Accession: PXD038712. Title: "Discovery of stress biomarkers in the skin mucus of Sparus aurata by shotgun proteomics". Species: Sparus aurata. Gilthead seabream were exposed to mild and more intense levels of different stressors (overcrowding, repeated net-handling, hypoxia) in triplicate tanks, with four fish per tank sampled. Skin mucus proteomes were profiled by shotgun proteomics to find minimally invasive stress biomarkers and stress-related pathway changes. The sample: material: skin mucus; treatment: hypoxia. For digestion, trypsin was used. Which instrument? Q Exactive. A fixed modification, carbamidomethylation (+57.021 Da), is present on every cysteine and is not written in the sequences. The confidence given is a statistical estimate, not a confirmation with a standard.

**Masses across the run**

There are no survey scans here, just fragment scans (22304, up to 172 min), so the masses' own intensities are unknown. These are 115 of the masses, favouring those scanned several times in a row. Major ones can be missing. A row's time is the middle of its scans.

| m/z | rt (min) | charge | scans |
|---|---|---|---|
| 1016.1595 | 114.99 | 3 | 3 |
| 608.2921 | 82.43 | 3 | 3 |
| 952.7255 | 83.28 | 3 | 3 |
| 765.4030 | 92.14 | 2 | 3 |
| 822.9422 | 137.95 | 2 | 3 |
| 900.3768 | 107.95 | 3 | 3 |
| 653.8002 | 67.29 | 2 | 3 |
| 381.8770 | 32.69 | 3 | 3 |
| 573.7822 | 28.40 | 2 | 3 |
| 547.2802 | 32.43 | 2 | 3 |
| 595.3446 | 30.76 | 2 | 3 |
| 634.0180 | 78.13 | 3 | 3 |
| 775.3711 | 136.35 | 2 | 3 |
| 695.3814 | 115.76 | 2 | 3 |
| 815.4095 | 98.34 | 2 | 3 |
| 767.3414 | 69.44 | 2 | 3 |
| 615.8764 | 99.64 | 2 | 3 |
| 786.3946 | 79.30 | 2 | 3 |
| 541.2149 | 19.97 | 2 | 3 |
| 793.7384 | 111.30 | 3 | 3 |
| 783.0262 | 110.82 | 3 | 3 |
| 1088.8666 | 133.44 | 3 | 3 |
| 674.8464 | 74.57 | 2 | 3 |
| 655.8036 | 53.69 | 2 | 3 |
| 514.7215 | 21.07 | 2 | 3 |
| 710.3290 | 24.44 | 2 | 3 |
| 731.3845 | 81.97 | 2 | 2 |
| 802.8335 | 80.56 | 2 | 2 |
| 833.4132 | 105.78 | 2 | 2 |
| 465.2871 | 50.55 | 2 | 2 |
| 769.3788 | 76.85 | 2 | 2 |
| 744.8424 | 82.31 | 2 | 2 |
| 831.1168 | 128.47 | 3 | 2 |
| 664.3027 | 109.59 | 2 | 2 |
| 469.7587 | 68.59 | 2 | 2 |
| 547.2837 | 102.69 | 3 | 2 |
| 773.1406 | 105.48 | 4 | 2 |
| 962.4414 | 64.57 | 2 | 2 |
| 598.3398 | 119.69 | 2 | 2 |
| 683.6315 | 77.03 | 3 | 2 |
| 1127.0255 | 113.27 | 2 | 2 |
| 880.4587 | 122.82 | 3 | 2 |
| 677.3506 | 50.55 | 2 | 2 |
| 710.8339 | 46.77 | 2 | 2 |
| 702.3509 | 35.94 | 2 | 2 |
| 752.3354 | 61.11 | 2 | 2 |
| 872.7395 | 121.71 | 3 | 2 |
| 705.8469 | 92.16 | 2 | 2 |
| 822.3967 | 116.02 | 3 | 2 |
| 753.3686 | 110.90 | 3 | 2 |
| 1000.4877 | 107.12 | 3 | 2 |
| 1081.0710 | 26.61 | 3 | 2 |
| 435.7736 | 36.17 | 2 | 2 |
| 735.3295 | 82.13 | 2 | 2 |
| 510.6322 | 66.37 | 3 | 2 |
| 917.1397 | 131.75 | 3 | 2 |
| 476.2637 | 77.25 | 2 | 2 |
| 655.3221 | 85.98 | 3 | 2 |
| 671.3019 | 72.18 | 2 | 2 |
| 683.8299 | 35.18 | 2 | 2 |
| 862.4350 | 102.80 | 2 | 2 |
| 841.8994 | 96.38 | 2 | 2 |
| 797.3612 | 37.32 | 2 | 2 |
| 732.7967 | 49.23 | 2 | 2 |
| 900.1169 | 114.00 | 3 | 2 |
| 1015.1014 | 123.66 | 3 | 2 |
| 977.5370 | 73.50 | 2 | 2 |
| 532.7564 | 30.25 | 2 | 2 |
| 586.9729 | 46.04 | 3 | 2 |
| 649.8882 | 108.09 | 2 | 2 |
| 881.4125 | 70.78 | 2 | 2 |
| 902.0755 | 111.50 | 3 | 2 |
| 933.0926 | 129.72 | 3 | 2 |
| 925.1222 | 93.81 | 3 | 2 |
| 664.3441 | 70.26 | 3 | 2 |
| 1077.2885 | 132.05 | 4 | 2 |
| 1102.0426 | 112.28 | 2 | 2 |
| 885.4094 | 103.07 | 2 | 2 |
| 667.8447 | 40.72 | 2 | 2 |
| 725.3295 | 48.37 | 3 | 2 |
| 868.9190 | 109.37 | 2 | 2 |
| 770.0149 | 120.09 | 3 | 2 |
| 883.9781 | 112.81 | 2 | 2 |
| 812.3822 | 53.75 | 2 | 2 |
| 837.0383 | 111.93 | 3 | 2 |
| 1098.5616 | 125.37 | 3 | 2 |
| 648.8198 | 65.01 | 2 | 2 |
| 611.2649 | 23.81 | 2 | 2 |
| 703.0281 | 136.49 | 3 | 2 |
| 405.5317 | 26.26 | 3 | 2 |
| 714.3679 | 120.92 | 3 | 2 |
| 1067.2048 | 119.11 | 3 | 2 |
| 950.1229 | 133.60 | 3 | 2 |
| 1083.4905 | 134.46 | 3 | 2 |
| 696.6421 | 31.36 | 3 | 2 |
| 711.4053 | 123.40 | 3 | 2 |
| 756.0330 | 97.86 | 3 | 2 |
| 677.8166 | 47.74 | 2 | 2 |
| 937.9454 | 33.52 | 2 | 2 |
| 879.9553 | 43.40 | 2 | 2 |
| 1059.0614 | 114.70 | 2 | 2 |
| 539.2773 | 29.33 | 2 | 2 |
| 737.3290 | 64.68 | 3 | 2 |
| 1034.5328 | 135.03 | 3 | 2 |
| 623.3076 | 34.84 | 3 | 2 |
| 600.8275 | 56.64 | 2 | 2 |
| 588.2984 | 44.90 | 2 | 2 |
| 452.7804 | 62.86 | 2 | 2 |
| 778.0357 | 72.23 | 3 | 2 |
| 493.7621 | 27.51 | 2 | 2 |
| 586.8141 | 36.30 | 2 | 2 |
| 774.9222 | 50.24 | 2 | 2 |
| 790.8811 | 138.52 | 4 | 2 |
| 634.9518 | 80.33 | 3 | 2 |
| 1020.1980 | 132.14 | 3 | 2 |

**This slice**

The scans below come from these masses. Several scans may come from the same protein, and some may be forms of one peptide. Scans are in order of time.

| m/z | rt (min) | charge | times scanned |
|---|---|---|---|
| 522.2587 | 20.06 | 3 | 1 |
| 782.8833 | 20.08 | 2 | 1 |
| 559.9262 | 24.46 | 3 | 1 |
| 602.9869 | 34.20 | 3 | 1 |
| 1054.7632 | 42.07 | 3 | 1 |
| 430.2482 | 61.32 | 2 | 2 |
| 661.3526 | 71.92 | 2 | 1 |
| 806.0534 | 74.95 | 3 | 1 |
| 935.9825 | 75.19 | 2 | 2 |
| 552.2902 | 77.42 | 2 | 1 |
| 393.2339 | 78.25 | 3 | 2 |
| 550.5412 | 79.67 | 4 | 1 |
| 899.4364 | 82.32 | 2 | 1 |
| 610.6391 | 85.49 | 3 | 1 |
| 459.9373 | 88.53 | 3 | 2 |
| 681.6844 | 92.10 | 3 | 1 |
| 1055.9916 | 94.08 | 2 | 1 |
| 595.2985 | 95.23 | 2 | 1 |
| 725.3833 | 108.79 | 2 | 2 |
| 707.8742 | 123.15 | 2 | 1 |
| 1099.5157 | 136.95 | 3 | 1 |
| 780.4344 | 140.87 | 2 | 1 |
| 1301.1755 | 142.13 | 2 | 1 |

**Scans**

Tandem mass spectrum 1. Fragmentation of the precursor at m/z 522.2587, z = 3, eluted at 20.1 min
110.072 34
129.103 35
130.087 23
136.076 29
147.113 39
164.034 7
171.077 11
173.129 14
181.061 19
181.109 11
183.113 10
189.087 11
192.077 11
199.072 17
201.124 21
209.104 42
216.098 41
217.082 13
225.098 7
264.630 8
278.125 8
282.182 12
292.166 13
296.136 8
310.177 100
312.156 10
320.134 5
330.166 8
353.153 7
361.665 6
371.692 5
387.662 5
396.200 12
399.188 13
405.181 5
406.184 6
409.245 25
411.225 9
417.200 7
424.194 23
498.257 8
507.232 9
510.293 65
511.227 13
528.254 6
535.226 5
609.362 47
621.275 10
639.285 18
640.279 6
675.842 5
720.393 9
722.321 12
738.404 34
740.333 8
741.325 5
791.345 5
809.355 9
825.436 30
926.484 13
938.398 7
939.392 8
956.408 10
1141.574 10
Best match: SQAHSQTSEVTVYK (99%)
Annotated peaks: [(147.113, "y(1)"), (310.177, "y(2)"), (409.245, "y(3)"), (510.293, "y(4)"), (609.362, "y(5)"), (738.404, "y(6)"), (825.436, "y(7)"), (926.484, "y(8)"), (1141.574, "y(10)"), (216.098, "b(2)"), (424.194, "b(4)"), (511.227, "b(5)"), (639.285, "b(6)"), (740.333, "b(7)"), (956.408, "b(9)"), (129.103, "y(1)-H2O"), (130.087, "y(1)-NH3"), (292.166, "y(2)-H2O"), (720.393, "y(6)-H2O"), (199.072, "b(2)-NH3"), (406.184, "b(4)-H2O"), (621.275, "b(6)-H2O"), (722.321, "b(7)-H2O"), (361.665, "b(7)-H2O²⁺"), (809.355, "b(8)-H2O"), (405.181, "b(8)-H2O²⁺"), (938.398, "b(9)-H2O"), (396.200, "a(4)"), (171.077, "int. TS-H2O"), (173.129, "int. VT-CO"), (181.109, "int. AH-CO"), (183.113, "int. VT-H2O"), (189.087, "int. TS"), (201.124, "int. VT"), (209.104, "int. AH"), (217.082, "int. SE"), (225.098, "int. HS"), (278.125, "int. AHS-H2O"), (296.136, "int. AHS"), (312.156, "int. EVT-H2O"), (330.166, "int. EVT"), (417.200, "int. TSEV"), (110.072, "imm. H"), (136.076, "imm. Y")]

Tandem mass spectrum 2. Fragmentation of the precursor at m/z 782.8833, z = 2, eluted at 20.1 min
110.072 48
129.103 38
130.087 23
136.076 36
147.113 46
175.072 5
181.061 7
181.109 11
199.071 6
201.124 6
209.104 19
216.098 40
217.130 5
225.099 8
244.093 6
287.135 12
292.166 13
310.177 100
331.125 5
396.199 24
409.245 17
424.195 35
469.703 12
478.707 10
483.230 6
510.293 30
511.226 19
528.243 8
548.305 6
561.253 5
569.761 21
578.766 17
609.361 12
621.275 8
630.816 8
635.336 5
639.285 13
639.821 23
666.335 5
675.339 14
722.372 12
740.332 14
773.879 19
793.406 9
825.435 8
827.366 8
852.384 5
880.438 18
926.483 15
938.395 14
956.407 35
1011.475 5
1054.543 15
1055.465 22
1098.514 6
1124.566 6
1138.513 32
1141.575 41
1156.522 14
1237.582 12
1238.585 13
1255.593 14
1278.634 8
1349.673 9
Same neutral mass as scan 1, in a different charge state and at about the same time. Shared peaks include scan 1's y(1), y(2), y(3), y(4), y(5), y(7), y(8) and y(10).
Best match: SQAHSQTSEVTVYK (99%)
Annotated peaks: [(147.113, "y(1)"), (310.177, "y(2)"), (409.245, "y(3)"), (510.293, "y(4)"), (609.361, "y(5)"), (825.435, "y(7)"), (926.483, "y(8)"), (1054.543, "y(9)"), (1141.575, "y(10)"), (1278.634, "y(11)"), (639.821, "y(11)²⁺"), (1349.673, "y(12)"), (675.339, "y(12)²⁺"), (216.098, "b(2)"), (287.135, "b(3)"), (424.195, "b(4)"), (511.226, "b(5)"), (639.285, "b(6)"), (740.332, "b(7)"), (827.366, "b(8)"), (956.407, "b(9)"), (478.707, "b(9)²⁺"), (528.243, "b(10)²⁺"), (1156.522, "b(11)"), (578.766, "b(11)²⁺"), (1255.593, "b(12)"), (129.103, "y(1)-H2O"), (130.087, "y(1)-NH3"), (292.166, "y(2)-H2O"), (630.816, "y(11)-H2O²⁺"), (666.335, "y(12)-H2O²⁺"), (199.071, "b(2)-NH3"), (621.275, "b(6)-H2O"), (938.395, "b(9)-H2O"), (469.703, "b(9)-H2O²⁺"), (1138.513, "b(11)-H2O"), (569.761, "b(11)-H2O²⁺"), (1237.582, "b(12)-H2O"), (396.199, "a(4)"), (483.230, "a(5)"), (773.879, "precursor-H2O²⁺"), (181.109, "int. AH-CO"), (201.124, "int. VT"), (209.104, "int. AH"), (225.099, "int. HS"), (110.072, "imm. H"), (136.076, "imm. Y"), (1238.585, "b(12)-H2O isotope")]

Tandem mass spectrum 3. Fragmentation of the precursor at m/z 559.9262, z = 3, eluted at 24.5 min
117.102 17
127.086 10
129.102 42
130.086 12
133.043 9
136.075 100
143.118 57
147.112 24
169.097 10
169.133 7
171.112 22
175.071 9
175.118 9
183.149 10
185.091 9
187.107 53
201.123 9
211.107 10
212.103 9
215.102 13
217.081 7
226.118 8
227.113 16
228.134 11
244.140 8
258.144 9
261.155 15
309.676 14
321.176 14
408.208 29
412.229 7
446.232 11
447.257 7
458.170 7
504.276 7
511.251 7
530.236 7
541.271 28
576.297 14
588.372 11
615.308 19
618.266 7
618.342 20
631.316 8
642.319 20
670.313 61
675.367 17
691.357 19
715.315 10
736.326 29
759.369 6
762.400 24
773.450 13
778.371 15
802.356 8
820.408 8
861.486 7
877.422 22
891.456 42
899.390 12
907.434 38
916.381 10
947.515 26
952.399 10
Best match: SRPAEEMDSGPISSSK (90%)
Annotated peaks: [(147.112, "y(1)"), (321.176, "y(3)"), (408.208, "y(4)"), (618.342, "y(6)"), (309.676, "y(6)²⁺"), (675.367, "y(7)"), (762.400, "y(8)"), (877.422, "y(9)"), (244.140, "b(2)"), (412.229, "b(4)"), (541.271, "b(5)"), (670.313, "b(6)"), (916.381, "b(8)"), (129.102, "y(1)-H2O"), (130.086, "y(1)-NH3"), (227.113, "b(2)-NH3"), (642.319, "a(6)")]
Probable second peptide in the scan: AVSSGQTAGLVK [z=2] - b(2) 171.112, b(3) 258.144, y(6) 588.372, y(8) 773.450, y(10) 947.515

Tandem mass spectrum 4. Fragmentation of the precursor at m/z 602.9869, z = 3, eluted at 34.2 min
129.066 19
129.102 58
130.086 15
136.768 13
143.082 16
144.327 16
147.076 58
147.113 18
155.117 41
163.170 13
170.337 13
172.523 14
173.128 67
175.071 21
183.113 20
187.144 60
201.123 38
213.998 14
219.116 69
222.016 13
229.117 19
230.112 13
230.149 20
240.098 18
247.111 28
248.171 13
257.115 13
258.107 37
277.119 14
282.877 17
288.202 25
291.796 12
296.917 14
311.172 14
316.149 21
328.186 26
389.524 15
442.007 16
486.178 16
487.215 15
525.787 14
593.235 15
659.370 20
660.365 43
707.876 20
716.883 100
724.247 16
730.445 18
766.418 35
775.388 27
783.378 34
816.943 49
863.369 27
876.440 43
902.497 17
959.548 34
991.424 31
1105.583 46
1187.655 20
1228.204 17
Best match: SSTVDLVTKTDERVEK (99%)
Annotated peaks: [(147.113, "y(1)"), (660.365, "y(5)"), (775.388, "y(6)"), (876.440, "y(7)"), (1105.583, "y(9)"), (659.370, "y(11)²⁺"), (716.883, "y(12)²⁺"), (766.418, "y(13)²⁺"), (816.943, "y(14)²⁺"), (175.071, "b(2)"), (129.102, "y(1)-H2O"), (130.086, "y(1)-NH3"), (707.876, "y(12)-H2O²⁺"), (258.107, "b(3)-H2O"), (147.076, "a(2)"), (316.149, "int. TVD"), (328.186, "int. VDL")]

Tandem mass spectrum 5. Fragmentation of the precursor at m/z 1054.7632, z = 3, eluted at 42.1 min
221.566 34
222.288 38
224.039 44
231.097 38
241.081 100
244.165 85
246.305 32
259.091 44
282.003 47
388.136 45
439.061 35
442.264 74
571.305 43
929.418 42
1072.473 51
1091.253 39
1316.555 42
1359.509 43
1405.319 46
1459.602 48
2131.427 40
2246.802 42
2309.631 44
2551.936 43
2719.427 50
Best match: AAAAKEEEEEEEEEEEEEEQEDEPTPK (90%)
Annotated peaks: [(244.165, "y(2)"), (442.264, "y(4)"), (571.305, "y(5)"), (1072.473, "y(9)"), (1459.602, "y(12)"), (929.418, "b(9)"), (1316.555, "b(12)"), (388.136, "int. EEE")]

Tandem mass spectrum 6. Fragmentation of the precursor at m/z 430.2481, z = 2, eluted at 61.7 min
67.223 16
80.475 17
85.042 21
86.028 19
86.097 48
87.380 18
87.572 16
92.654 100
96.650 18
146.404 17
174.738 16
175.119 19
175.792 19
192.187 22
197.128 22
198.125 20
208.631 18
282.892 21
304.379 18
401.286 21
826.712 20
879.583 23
Best match: not identified

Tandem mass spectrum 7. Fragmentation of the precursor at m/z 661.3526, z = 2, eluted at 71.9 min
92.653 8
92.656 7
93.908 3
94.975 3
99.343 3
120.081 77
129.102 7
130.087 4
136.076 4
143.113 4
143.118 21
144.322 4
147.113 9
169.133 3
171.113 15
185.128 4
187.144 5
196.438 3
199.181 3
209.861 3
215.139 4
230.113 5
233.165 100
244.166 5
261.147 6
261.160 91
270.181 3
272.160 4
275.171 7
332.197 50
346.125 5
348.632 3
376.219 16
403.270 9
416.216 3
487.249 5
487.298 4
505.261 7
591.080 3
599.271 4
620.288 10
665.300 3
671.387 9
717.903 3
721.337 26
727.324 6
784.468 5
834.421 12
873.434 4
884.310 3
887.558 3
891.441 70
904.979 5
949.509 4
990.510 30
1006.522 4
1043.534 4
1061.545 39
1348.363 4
Best match: FLAVGLTDETQK (99%)
Annotated peaks: [(147.113, "y(1)"), (275.171, "y(2)"), (376.219, "y(3)"), (505.261, "y(4)"), (620.288, "y(5)"), (721.337, "y(6)"), (834.421, "y(7)"), (891.441, "y(8)"), (990.510, "y(9)"), (1061.545, "y(10)"), (261.160, "b(2)"), (332.197, "b(3)"), (129.102, "y(1)-H2O"), (130.087, "y(1)-NH3"), (487.249, "y(4)-H2O"), (873.434, "y(8)-H2O"), (1043.534, "y(10)-H2O"), (233.165, "a(2)"), (143.118, "int. AV-CO"), (171.113, "int. AV"), (185.128, "int. LA"), (187.144, "int. LT-CO"), (215.139, "int. LT"), (230.113, "int. TQ"), (270.181, "int. VGL"), (272.160, "int. GLT"), (346.125, "int. TDE"), (120.081, "imm. F")]

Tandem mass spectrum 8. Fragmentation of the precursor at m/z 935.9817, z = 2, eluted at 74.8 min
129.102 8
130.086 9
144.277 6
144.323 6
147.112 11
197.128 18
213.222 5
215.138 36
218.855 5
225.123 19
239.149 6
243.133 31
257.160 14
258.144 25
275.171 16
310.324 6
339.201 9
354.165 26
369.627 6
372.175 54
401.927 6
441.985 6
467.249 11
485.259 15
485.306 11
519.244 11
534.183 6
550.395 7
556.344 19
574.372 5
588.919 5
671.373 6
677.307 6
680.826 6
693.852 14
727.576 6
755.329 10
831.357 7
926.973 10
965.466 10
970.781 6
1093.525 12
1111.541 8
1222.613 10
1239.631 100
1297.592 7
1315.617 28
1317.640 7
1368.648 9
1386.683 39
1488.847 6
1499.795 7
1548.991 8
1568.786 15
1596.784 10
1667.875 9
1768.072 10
Best match: EIEIFPAERDDAPIQK (99%)
Annotated peaks: [(147.112, "y(1)"), (275.171, "y(2)"), (485.306, "y(4)"), (556.344, "y(5)"), (671.373, "y(6)"), (1239.631, "y(11)"), (693.852, "y(12)²⁺"), (243.133, "b(2)"), (372.175, "b(3)"), (485.259, "b(4)"), (1315.617, "b(11)"), (1596.784, "b(14)"), (129.102, "y(1)-H2O"), (130.086, "y(1)-NH3"), (257.160, "y(2)-H2O"), (258.144, "y(2)-NH3"), (1222.613, "y(11)-NH3"), (225.123, "b(2)-H2O"), (354.165, "b(3)-H2O"), (467.249, "b(4)-H2O"), (1297.592, "b(11)-H2O"), (1368.648, "b(12)-H2O"), (215.138, "a(2)"), (1568.786, "a(14)"), (926.973, "precursor-H2O²⁺"), (339.201, "int. PIQ")]

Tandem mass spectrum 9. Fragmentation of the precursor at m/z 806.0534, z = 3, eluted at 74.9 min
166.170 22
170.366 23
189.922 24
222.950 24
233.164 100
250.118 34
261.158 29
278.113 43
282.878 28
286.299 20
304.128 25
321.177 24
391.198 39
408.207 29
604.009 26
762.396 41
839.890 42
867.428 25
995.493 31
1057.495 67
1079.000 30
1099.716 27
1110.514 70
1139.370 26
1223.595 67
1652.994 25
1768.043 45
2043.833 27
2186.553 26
Best match: IFSSFRSRPAEEMDSGPISSSK isolated at M+1 (60%)
Annotated peaks: [(321.177, "y(3)"), (408.207, "y(4)"), (762.396, "y(8)"), (261.158, "b(2)"), (995.493, "b(18)-H2O²⁺"), (233.164, "a(2)")]

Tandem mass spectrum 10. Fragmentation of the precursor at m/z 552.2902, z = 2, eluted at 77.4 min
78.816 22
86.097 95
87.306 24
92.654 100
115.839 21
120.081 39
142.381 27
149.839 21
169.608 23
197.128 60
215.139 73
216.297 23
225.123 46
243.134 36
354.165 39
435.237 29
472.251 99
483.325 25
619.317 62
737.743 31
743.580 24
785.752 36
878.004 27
Best match: EIEIFPAER (90%)
Annotated peaks: [(472.251, "y(4)"), (619.317, "y(5)"), (243.134, "b(2)"), (225.123, "b(2)-H2O"), (354.165, "b(3)-H2O"), (215.139, "a(2)"), (86.097, "imm. L/I"), (120.081, "imm. F")]

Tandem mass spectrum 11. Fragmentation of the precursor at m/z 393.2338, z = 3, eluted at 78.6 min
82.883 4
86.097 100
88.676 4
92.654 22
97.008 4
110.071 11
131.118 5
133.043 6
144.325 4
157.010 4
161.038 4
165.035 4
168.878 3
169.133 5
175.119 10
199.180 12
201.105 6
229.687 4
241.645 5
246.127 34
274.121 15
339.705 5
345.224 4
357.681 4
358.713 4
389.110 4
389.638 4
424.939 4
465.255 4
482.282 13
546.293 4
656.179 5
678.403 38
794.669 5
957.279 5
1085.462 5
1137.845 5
Best match: ILCIPVHGLR (90%)
Annotated peaks: [(175.119, "y(1)"), (345.224, "y(3)"), (482.282, "y(4)"), (241.645, "y(4)²⁺"), (678.403, "y(6)"), (339.705, "y(6)²⁺"), (465.255, "y(4)-NH3"), (199.180, "a(2)"), (246.127, "int. LC-CO"), (274.121, "int. LC"), (86.097, "imm. L/I"), (110.071, "imm. H"), (133.043, "imm. C(cam)")]

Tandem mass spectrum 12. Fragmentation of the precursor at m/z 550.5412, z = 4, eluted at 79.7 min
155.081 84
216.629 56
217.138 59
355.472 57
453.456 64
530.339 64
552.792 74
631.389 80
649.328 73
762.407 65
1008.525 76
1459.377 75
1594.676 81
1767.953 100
Best match: IDHSLTIVDTPGFGDTGGIKR (60%)
Annotated peaks: [(530.339, "y(5)"), (631.389, "y(6)"), (552.792, "y(11)²⁺"), (649.328, "b(6)-H2O"), (762.407, "b(7)-H2O")]

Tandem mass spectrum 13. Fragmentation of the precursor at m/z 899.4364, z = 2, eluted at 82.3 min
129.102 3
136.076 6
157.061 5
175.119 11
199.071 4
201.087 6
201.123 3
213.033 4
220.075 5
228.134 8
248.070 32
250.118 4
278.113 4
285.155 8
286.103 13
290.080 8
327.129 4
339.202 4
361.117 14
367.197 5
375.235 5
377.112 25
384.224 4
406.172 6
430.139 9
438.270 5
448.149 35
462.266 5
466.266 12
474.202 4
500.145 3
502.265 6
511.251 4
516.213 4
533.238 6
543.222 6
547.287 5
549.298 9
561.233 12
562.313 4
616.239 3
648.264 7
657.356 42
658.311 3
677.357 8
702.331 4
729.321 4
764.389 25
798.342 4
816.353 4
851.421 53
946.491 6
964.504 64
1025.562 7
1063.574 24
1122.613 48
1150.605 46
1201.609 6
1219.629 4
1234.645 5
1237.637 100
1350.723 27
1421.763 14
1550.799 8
Best match: SCEALSSVLSSQSSSLR (50%); alternatively SCEALSSVISSQSSSLR (50%)
Mass alone cannot separate the I and L versions.
Annotated peaks for the leading candidate: [(175.119, "y(1)"), (375.235, "y(3)"), (462.266, "y(4)"), (549.298, "y(5)"), (677.357, "y(6)"), (764.389, "y(7)"), (851.421, "y(8)"), (964.504, "y(9)"), (1063.574, "y(10)"), (1150.605, "y(11)"), (1237.637, "y(12)"), (1350.723, "y(13)"), (1421.763, "y(14)"), (1550.799, "y(15)"), (248.070, "b(2)"), (377.112, "b(3)"), (448.149, "b(4)"), (561.233, "b(5)"), (648.264, "b(6)"), (946.491, "y(9)-H2O"), (1219.629, "y(12)-H2O"), (430.139, "b(4)-H2O"), (543.222, "b(5)-H2O"), (816.353, "b(8)-H2O"), (220.075, "a(2)"), (533.238, "a(5)"), (201.087, "int. EA"), (201.123, "int. LS"), (290.080, "int. CE"), (361.117, "int. CEA"), (474.202, "int. CEAL")]
Probable second peptide in the scan: VGINYQPPTAVPGGDLAK [z=2] - b(4) 384.224, b(5) 547.287, y(7) 657.356, y(11) 1025.562, y(12) 1122.613

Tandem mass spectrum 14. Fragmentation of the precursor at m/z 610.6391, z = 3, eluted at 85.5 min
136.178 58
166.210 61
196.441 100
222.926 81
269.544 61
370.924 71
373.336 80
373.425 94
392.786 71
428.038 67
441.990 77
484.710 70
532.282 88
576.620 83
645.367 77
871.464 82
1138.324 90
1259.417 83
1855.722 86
Best match: VIGSDPDFQPELAAAGSR (60%)
Annotated peaks: [(532.282, "y(6)"), (645.367, "y(7)"), (871.464, "y(9)")]

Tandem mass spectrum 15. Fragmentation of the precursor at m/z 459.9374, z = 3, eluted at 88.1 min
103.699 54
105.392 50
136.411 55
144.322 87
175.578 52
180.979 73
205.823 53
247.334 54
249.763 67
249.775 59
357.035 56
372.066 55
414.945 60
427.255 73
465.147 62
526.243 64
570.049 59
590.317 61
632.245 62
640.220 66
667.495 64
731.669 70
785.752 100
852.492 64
Best match: none found

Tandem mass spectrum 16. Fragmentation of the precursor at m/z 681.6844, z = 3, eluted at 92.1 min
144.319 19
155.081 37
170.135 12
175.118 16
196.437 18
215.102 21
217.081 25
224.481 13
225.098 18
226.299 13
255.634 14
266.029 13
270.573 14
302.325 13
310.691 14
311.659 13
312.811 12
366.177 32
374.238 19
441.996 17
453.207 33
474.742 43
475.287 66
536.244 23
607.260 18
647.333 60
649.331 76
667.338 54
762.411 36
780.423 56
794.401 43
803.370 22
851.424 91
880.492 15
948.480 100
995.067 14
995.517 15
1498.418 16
Best match: IDHSLTIVDTPGFGDTGGIK (99%)
Annotated peaks: [(374.238, "y(4)"), (475.287, "y(5)"), (647.333, "y(7)"), (794.401, "y(8)"), (851.424, "y(9)"), (948.480, "y(10)"), (474.742, "y(10)²⁺"), (366.177, "b(3)"), (453.207, "b(4)"), (667.338, "b(6)"), (780.423, "b(7)"), (649.331, "b(6)-H2O"), (762.411, "b(7)-H2O"), (155.081, "int. PG"), (215.102, "int. VD"), (217.081, "int. DT"), (225.098, "int. HS")]

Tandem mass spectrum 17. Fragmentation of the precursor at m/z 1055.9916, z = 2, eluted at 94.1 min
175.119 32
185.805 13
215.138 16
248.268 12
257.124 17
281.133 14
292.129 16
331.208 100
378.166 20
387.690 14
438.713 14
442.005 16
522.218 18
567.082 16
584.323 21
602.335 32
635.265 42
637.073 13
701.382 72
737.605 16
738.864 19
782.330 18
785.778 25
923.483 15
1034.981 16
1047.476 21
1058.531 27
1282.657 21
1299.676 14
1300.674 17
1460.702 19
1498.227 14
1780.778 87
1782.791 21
Best match: (ac)-ATYQEFIQQNEDRDGVR (90%)
Annotated peaks: [(175.119, "y(1)"), (331.208, "y(3)"), (602.335, "y(5)"), (738.864, "y(12)²⁺"), (378.166, "b(3)"), (635.265, "b(5)"), (782.330, "b(6)"), (1780.778, "b(14)"), (584.323, "y(5)-H2O"), (1047.476, "precursor-NH3²⁺"), (257.124, "int. QQ"), (292.129, "int. YQ"), (522.218, "int. TYQE")]

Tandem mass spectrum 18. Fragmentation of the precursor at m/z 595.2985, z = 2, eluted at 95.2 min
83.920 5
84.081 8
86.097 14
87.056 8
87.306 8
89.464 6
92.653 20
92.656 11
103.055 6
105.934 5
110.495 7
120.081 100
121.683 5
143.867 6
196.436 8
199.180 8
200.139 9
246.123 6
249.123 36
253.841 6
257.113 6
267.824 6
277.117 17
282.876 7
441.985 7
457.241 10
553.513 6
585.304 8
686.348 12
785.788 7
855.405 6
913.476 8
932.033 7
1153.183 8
Best match: FENLTQYFK (99%)
Annotated peaks: [(457.241, "y(3)"), (585.304, "y(4)"), (686.348, "y(5)"), (913.476, "y(7)"), (277.117, "b(2)"), (249.123, "a(2)"), (84.081, "imm. K-NH3"), (86.097, "imm. L/I"), (87.056, "imm. N"), (120.081, "imm. F")]

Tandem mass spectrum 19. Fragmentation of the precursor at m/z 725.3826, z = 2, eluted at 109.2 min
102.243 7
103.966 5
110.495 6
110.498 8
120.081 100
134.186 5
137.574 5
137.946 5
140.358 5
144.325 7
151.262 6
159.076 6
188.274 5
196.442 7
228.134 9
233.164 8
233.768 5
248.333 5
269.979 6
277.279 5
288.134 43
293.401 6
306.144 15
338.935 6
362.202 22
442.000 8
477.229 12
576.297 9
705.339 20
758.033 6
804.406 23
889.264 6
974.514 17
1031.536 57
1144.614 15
Best match: ASFLGGLVEVDGSAK (99%)
Annotated peaks: [(362.202, "y(4)"), (477.229, "y(5)"), (576.297, "y(6)"), (705.339, "y(7)"), (804.406, "y(8)"), (974.514, "y(10)"), (1031.536, "y(11)"), (1144.614, "y(12)"), (159.076, "b(2)"), (306.144, "b(3)"), (288.134, "b(3)-H2O"), (228.134, "int. LGG"), (120.081, "imm. F")]

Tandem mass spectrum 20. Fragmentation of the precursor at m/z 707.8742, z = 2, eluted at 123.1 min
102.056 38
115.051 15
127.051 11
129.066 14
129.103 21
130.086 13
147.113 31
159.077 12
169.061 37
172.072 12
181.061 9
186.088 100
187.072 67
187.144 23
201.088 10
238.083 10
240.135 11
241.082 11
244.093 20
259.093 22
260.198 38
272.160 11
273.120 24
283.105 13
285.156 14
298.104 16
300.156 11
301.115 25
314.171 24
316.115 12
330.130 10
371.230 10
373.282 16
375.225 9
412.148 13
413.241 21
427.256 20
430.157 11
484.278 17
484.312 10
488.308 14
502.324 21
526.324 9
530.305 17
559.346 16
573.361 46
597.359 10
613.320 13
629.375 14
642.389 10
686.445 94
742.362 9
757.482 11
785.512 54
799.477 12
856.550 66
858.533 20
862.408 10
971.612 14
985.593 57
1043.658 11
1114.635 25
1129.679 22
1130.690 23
Best match: GGGEEEAVLAEILK (99%)
Annotated peaks: [(147.113, "y(1)"), (260.198, "y(2)"), (373.282, "y(3)"), (502.324, "y(4)"), (573.361, "y(5)"), (686.445, "y(6)"), (785.512, "y(7)"), (856.550, "y(8)"), (985.593, "y(9)"), (1114.635, "y(10)"), (115.051, "b(2)"), (172.072, "b(3)"), (301.115, "b(4)"), (430.157, "b(5)"), (129.103, "y(1)-H2O"), (130.086, "y(1)-NH3"), (484.312, "y(4)-H2O"), (283.105, "b(4)-H2O"), (412.148, "b(5)-H2O"), (273.120, "a(4)"), (244.093, "int. GGE"), (298.104, "int. GEE-H2O"), (300.156, "int. EAV"), (314.171, "int. LAE"), (316.115, "int. GEE"), (330.130, "int. EEA"), (413.241, "int. EAVL"), (427.256, "int. LAEI"), (102.056, "imm. E")]

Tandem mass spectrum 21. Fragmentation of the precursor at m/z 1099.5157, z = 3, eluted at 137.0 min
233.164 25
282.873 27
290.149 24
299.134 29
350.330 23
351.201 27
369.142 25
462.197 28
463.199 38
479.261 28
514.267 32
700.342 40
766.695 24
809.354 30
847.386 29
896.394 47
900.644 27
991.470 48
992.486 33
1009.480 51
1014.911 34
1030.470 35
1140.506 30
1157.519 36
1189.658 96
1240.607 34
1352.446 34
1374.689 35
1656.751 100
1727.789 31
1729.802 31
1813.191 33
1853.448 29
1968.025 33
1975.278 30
Best match: SLTTGESGYIPSNYVAPSDSIQAEEWYFGK (90%)
Annotated peaks: [(351.201, "y(3)"), (514.267, "y(4)"), (700.342, "y(5)"), (1157.519, "y(9)"), (1656.751, "y(14)"), (1727.789, "y(15)"), (896.394, "b(9)"), (1009.480, "b(10)"), (991.470, "b(10)-H2O"), (299.134, "int. PSN"), (462.197, "int. PSNY")]

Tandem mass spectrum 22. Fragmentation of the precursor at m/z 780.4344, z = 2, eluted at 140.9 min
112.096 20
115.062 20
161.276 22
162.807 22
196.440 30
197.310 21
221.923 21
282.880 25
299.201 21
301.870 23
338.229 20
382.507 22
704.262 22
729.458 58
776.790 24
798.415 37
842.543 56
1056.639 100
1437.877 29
Best match: ESTSVDVLLTNLIR (60%)
Annotated peaks: [(729.458, "y(6)"), (842.543, "y(7)"), (1056.639, "y(9)")]

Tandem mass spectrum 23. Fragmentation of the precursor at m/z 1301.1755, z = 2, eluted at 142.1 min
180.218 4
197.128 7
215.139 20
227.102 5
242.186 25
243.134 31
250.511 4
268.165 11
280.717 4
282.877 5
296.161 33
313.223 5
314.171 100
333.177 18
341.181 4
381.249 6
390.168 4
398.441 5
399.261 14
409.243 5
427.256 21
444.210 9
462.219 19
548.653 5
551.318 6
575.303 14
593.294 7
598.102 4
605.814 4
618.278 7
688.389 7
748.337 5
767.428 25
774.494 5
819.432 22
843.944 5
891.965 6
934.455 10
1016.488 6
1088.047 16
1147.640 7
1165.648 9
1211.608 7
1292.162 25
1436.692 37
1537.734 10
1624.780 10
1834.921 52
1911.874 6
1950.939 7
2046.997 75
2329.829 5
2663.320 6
Best match: EIALKPDPLSTPEYIDMLIEGEK (99%)
Annotated peaks: [(333.177, "y(3)"), (462.219, "y(4)"), (575.303, "y(5)"), (688.389, "y(6)"), (819.432, "y(7)"), (934.455, "y(8)"), (1436.692, "y(12)"), (1537.734, "y(13)"), (1624.780, "y(14)"), (1834.921, "y(16)"), (2046.997, "y(18)"), (1088.047, "y(19)²⁺"), (243.134, "b(2)"), (314.171, "b(3)"), (427.256, "b(4)"), (767.428, "b(7)"), (1165.648, "b(11)"), (891.965, "b(16)²⁺"), (444.210, "y(4)-H2O"), (296.161, "b(3)-H2O"), (409.243, "b(4)-H2O"), (1147.640, "b(11)-H2O"), (215.139, "a(2)"), (399.261, "a(4)"), (1292.162, "precursor-H2O²⁺"), (227.102, "int. PE"), (242.186, "int. LK"), (313.223, "int. ALK"), (341.181, "int. KPD"), (390.168, "int. PEY"), (618.278, "int. PEYID")]

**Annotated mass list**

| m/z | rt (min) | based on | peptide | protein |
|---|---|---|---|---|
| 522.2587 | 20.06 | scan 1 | SQAHSQTSEVTVYK | NACHT domain-containing protein (A0A671WF72) |
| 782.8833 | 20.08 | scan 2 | SQAHSQTSEVTVYK | NACHT domain-containing protein (A0A671WF72) |
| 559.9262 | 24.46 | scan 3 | SRPAEEMDSGPISSSK | CASP3 |
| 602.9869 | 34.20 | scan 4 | SSTVDLVTKTDERVEK | Inositol-1-monophosphatase (A0A671WGG2) |
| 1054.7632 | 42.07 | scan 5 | AAAAKEEEEEEEEEEEEEEQEDEPTPK | PDS5B |
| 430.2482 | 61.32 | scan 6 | unassigned | - |
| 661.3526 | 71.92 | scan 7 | FLAVGLTDETQK | NACHT domain-containing protein (A0A671WF72) |
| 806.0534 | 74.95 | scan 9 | IFSSFRSRPAEEMDSGPISSSK isolated at M+1 (uncertain) | CASP3, if the peptide is right |
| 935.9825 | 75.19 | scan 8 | EIEIFPAERDDAPIQK | Inositol-1-monophosphatase (A0A671WGG2) |
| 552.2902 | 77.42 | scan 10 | EIEIFPAER | Inositol-1-monophosphatase (A0A671WGG2) |
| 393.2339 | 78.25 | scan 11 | ILCIPVHGLR | Inositol-1-monophosphatase (A0A671WGG2) |
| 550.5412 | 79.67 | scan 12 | IDHSLTIVDTPGFGDTGGIKR (uncertain) | a variant or close relative of NACHT domain-containing protein (A0A671WF72), if the peptide is right |
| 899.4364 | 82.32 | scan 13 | SCEALSSVLSSQSSSLR (I or L uncertain) | NACHT domain-containing protein (A0A671WF72) |
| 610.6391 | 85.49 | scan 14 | VIGSDPDFQPELAAAGSR (uncertain) | TXNL1, if the peptide is right |
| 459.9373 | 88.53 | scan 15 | unassigned | - |
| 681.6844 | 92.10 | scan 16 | IDHSLTIVDTPGFGDTGGIK | a variant or close relative of NACHT domain-containing protein (A0A671WF72) |
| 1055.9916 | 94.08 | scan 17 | (ac)-ATYQEFIQQNEDRDGVR | SEC23B |
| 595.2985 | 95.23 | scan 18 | FENLTQYFK | CASP3 |
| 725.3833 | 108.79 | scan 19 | ASFLGGLVEVDGSAK | NACHT domain-containing protein (A0A671WF72) |
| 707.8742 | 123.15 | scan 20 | GGGEEEAVLAEILK | NACHT domain-containing protein (A0A671WF72) |
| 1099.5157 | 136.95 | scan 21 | SLTTGESGYIPSNYVAPSDSIQAEEWYFGK | SRC |
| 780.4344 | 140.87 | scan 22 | ESTSVDVLLTNLIR (uncertain) | a variant or close relative of NACHT domain-containing protein (A0A671WF72), if the peptide is right |
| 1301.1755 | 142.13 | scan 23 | EIALKPDPLSTPEYIDMLIEGEK | a variant or close relative of NACHT domain-containing protein (A0A671WF72) |

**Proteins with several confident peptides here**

- Scans 1, 2, 7, 13, 16, 19, 20 and 23: 7 peptides of NACHT domain-containing protein (A0A671WF72) or of its close relatives. Scans 12 and 22 may belong here too.
- Scans 3 and 18: 2 peptides of Caspase-3 (CASP3, A0A671VEE6). These scans cover residues 28-43 and 151-159 of its 290 residues. Scan 9 may belong here too.
- Scans 4, 8, 10 and 11: 4 peptides of Inositol-1-monophosphatase (LOC115570187, A0A671WGG2). These scans cover residues 38-53, 185-194 and 268-283 of its 284 residues.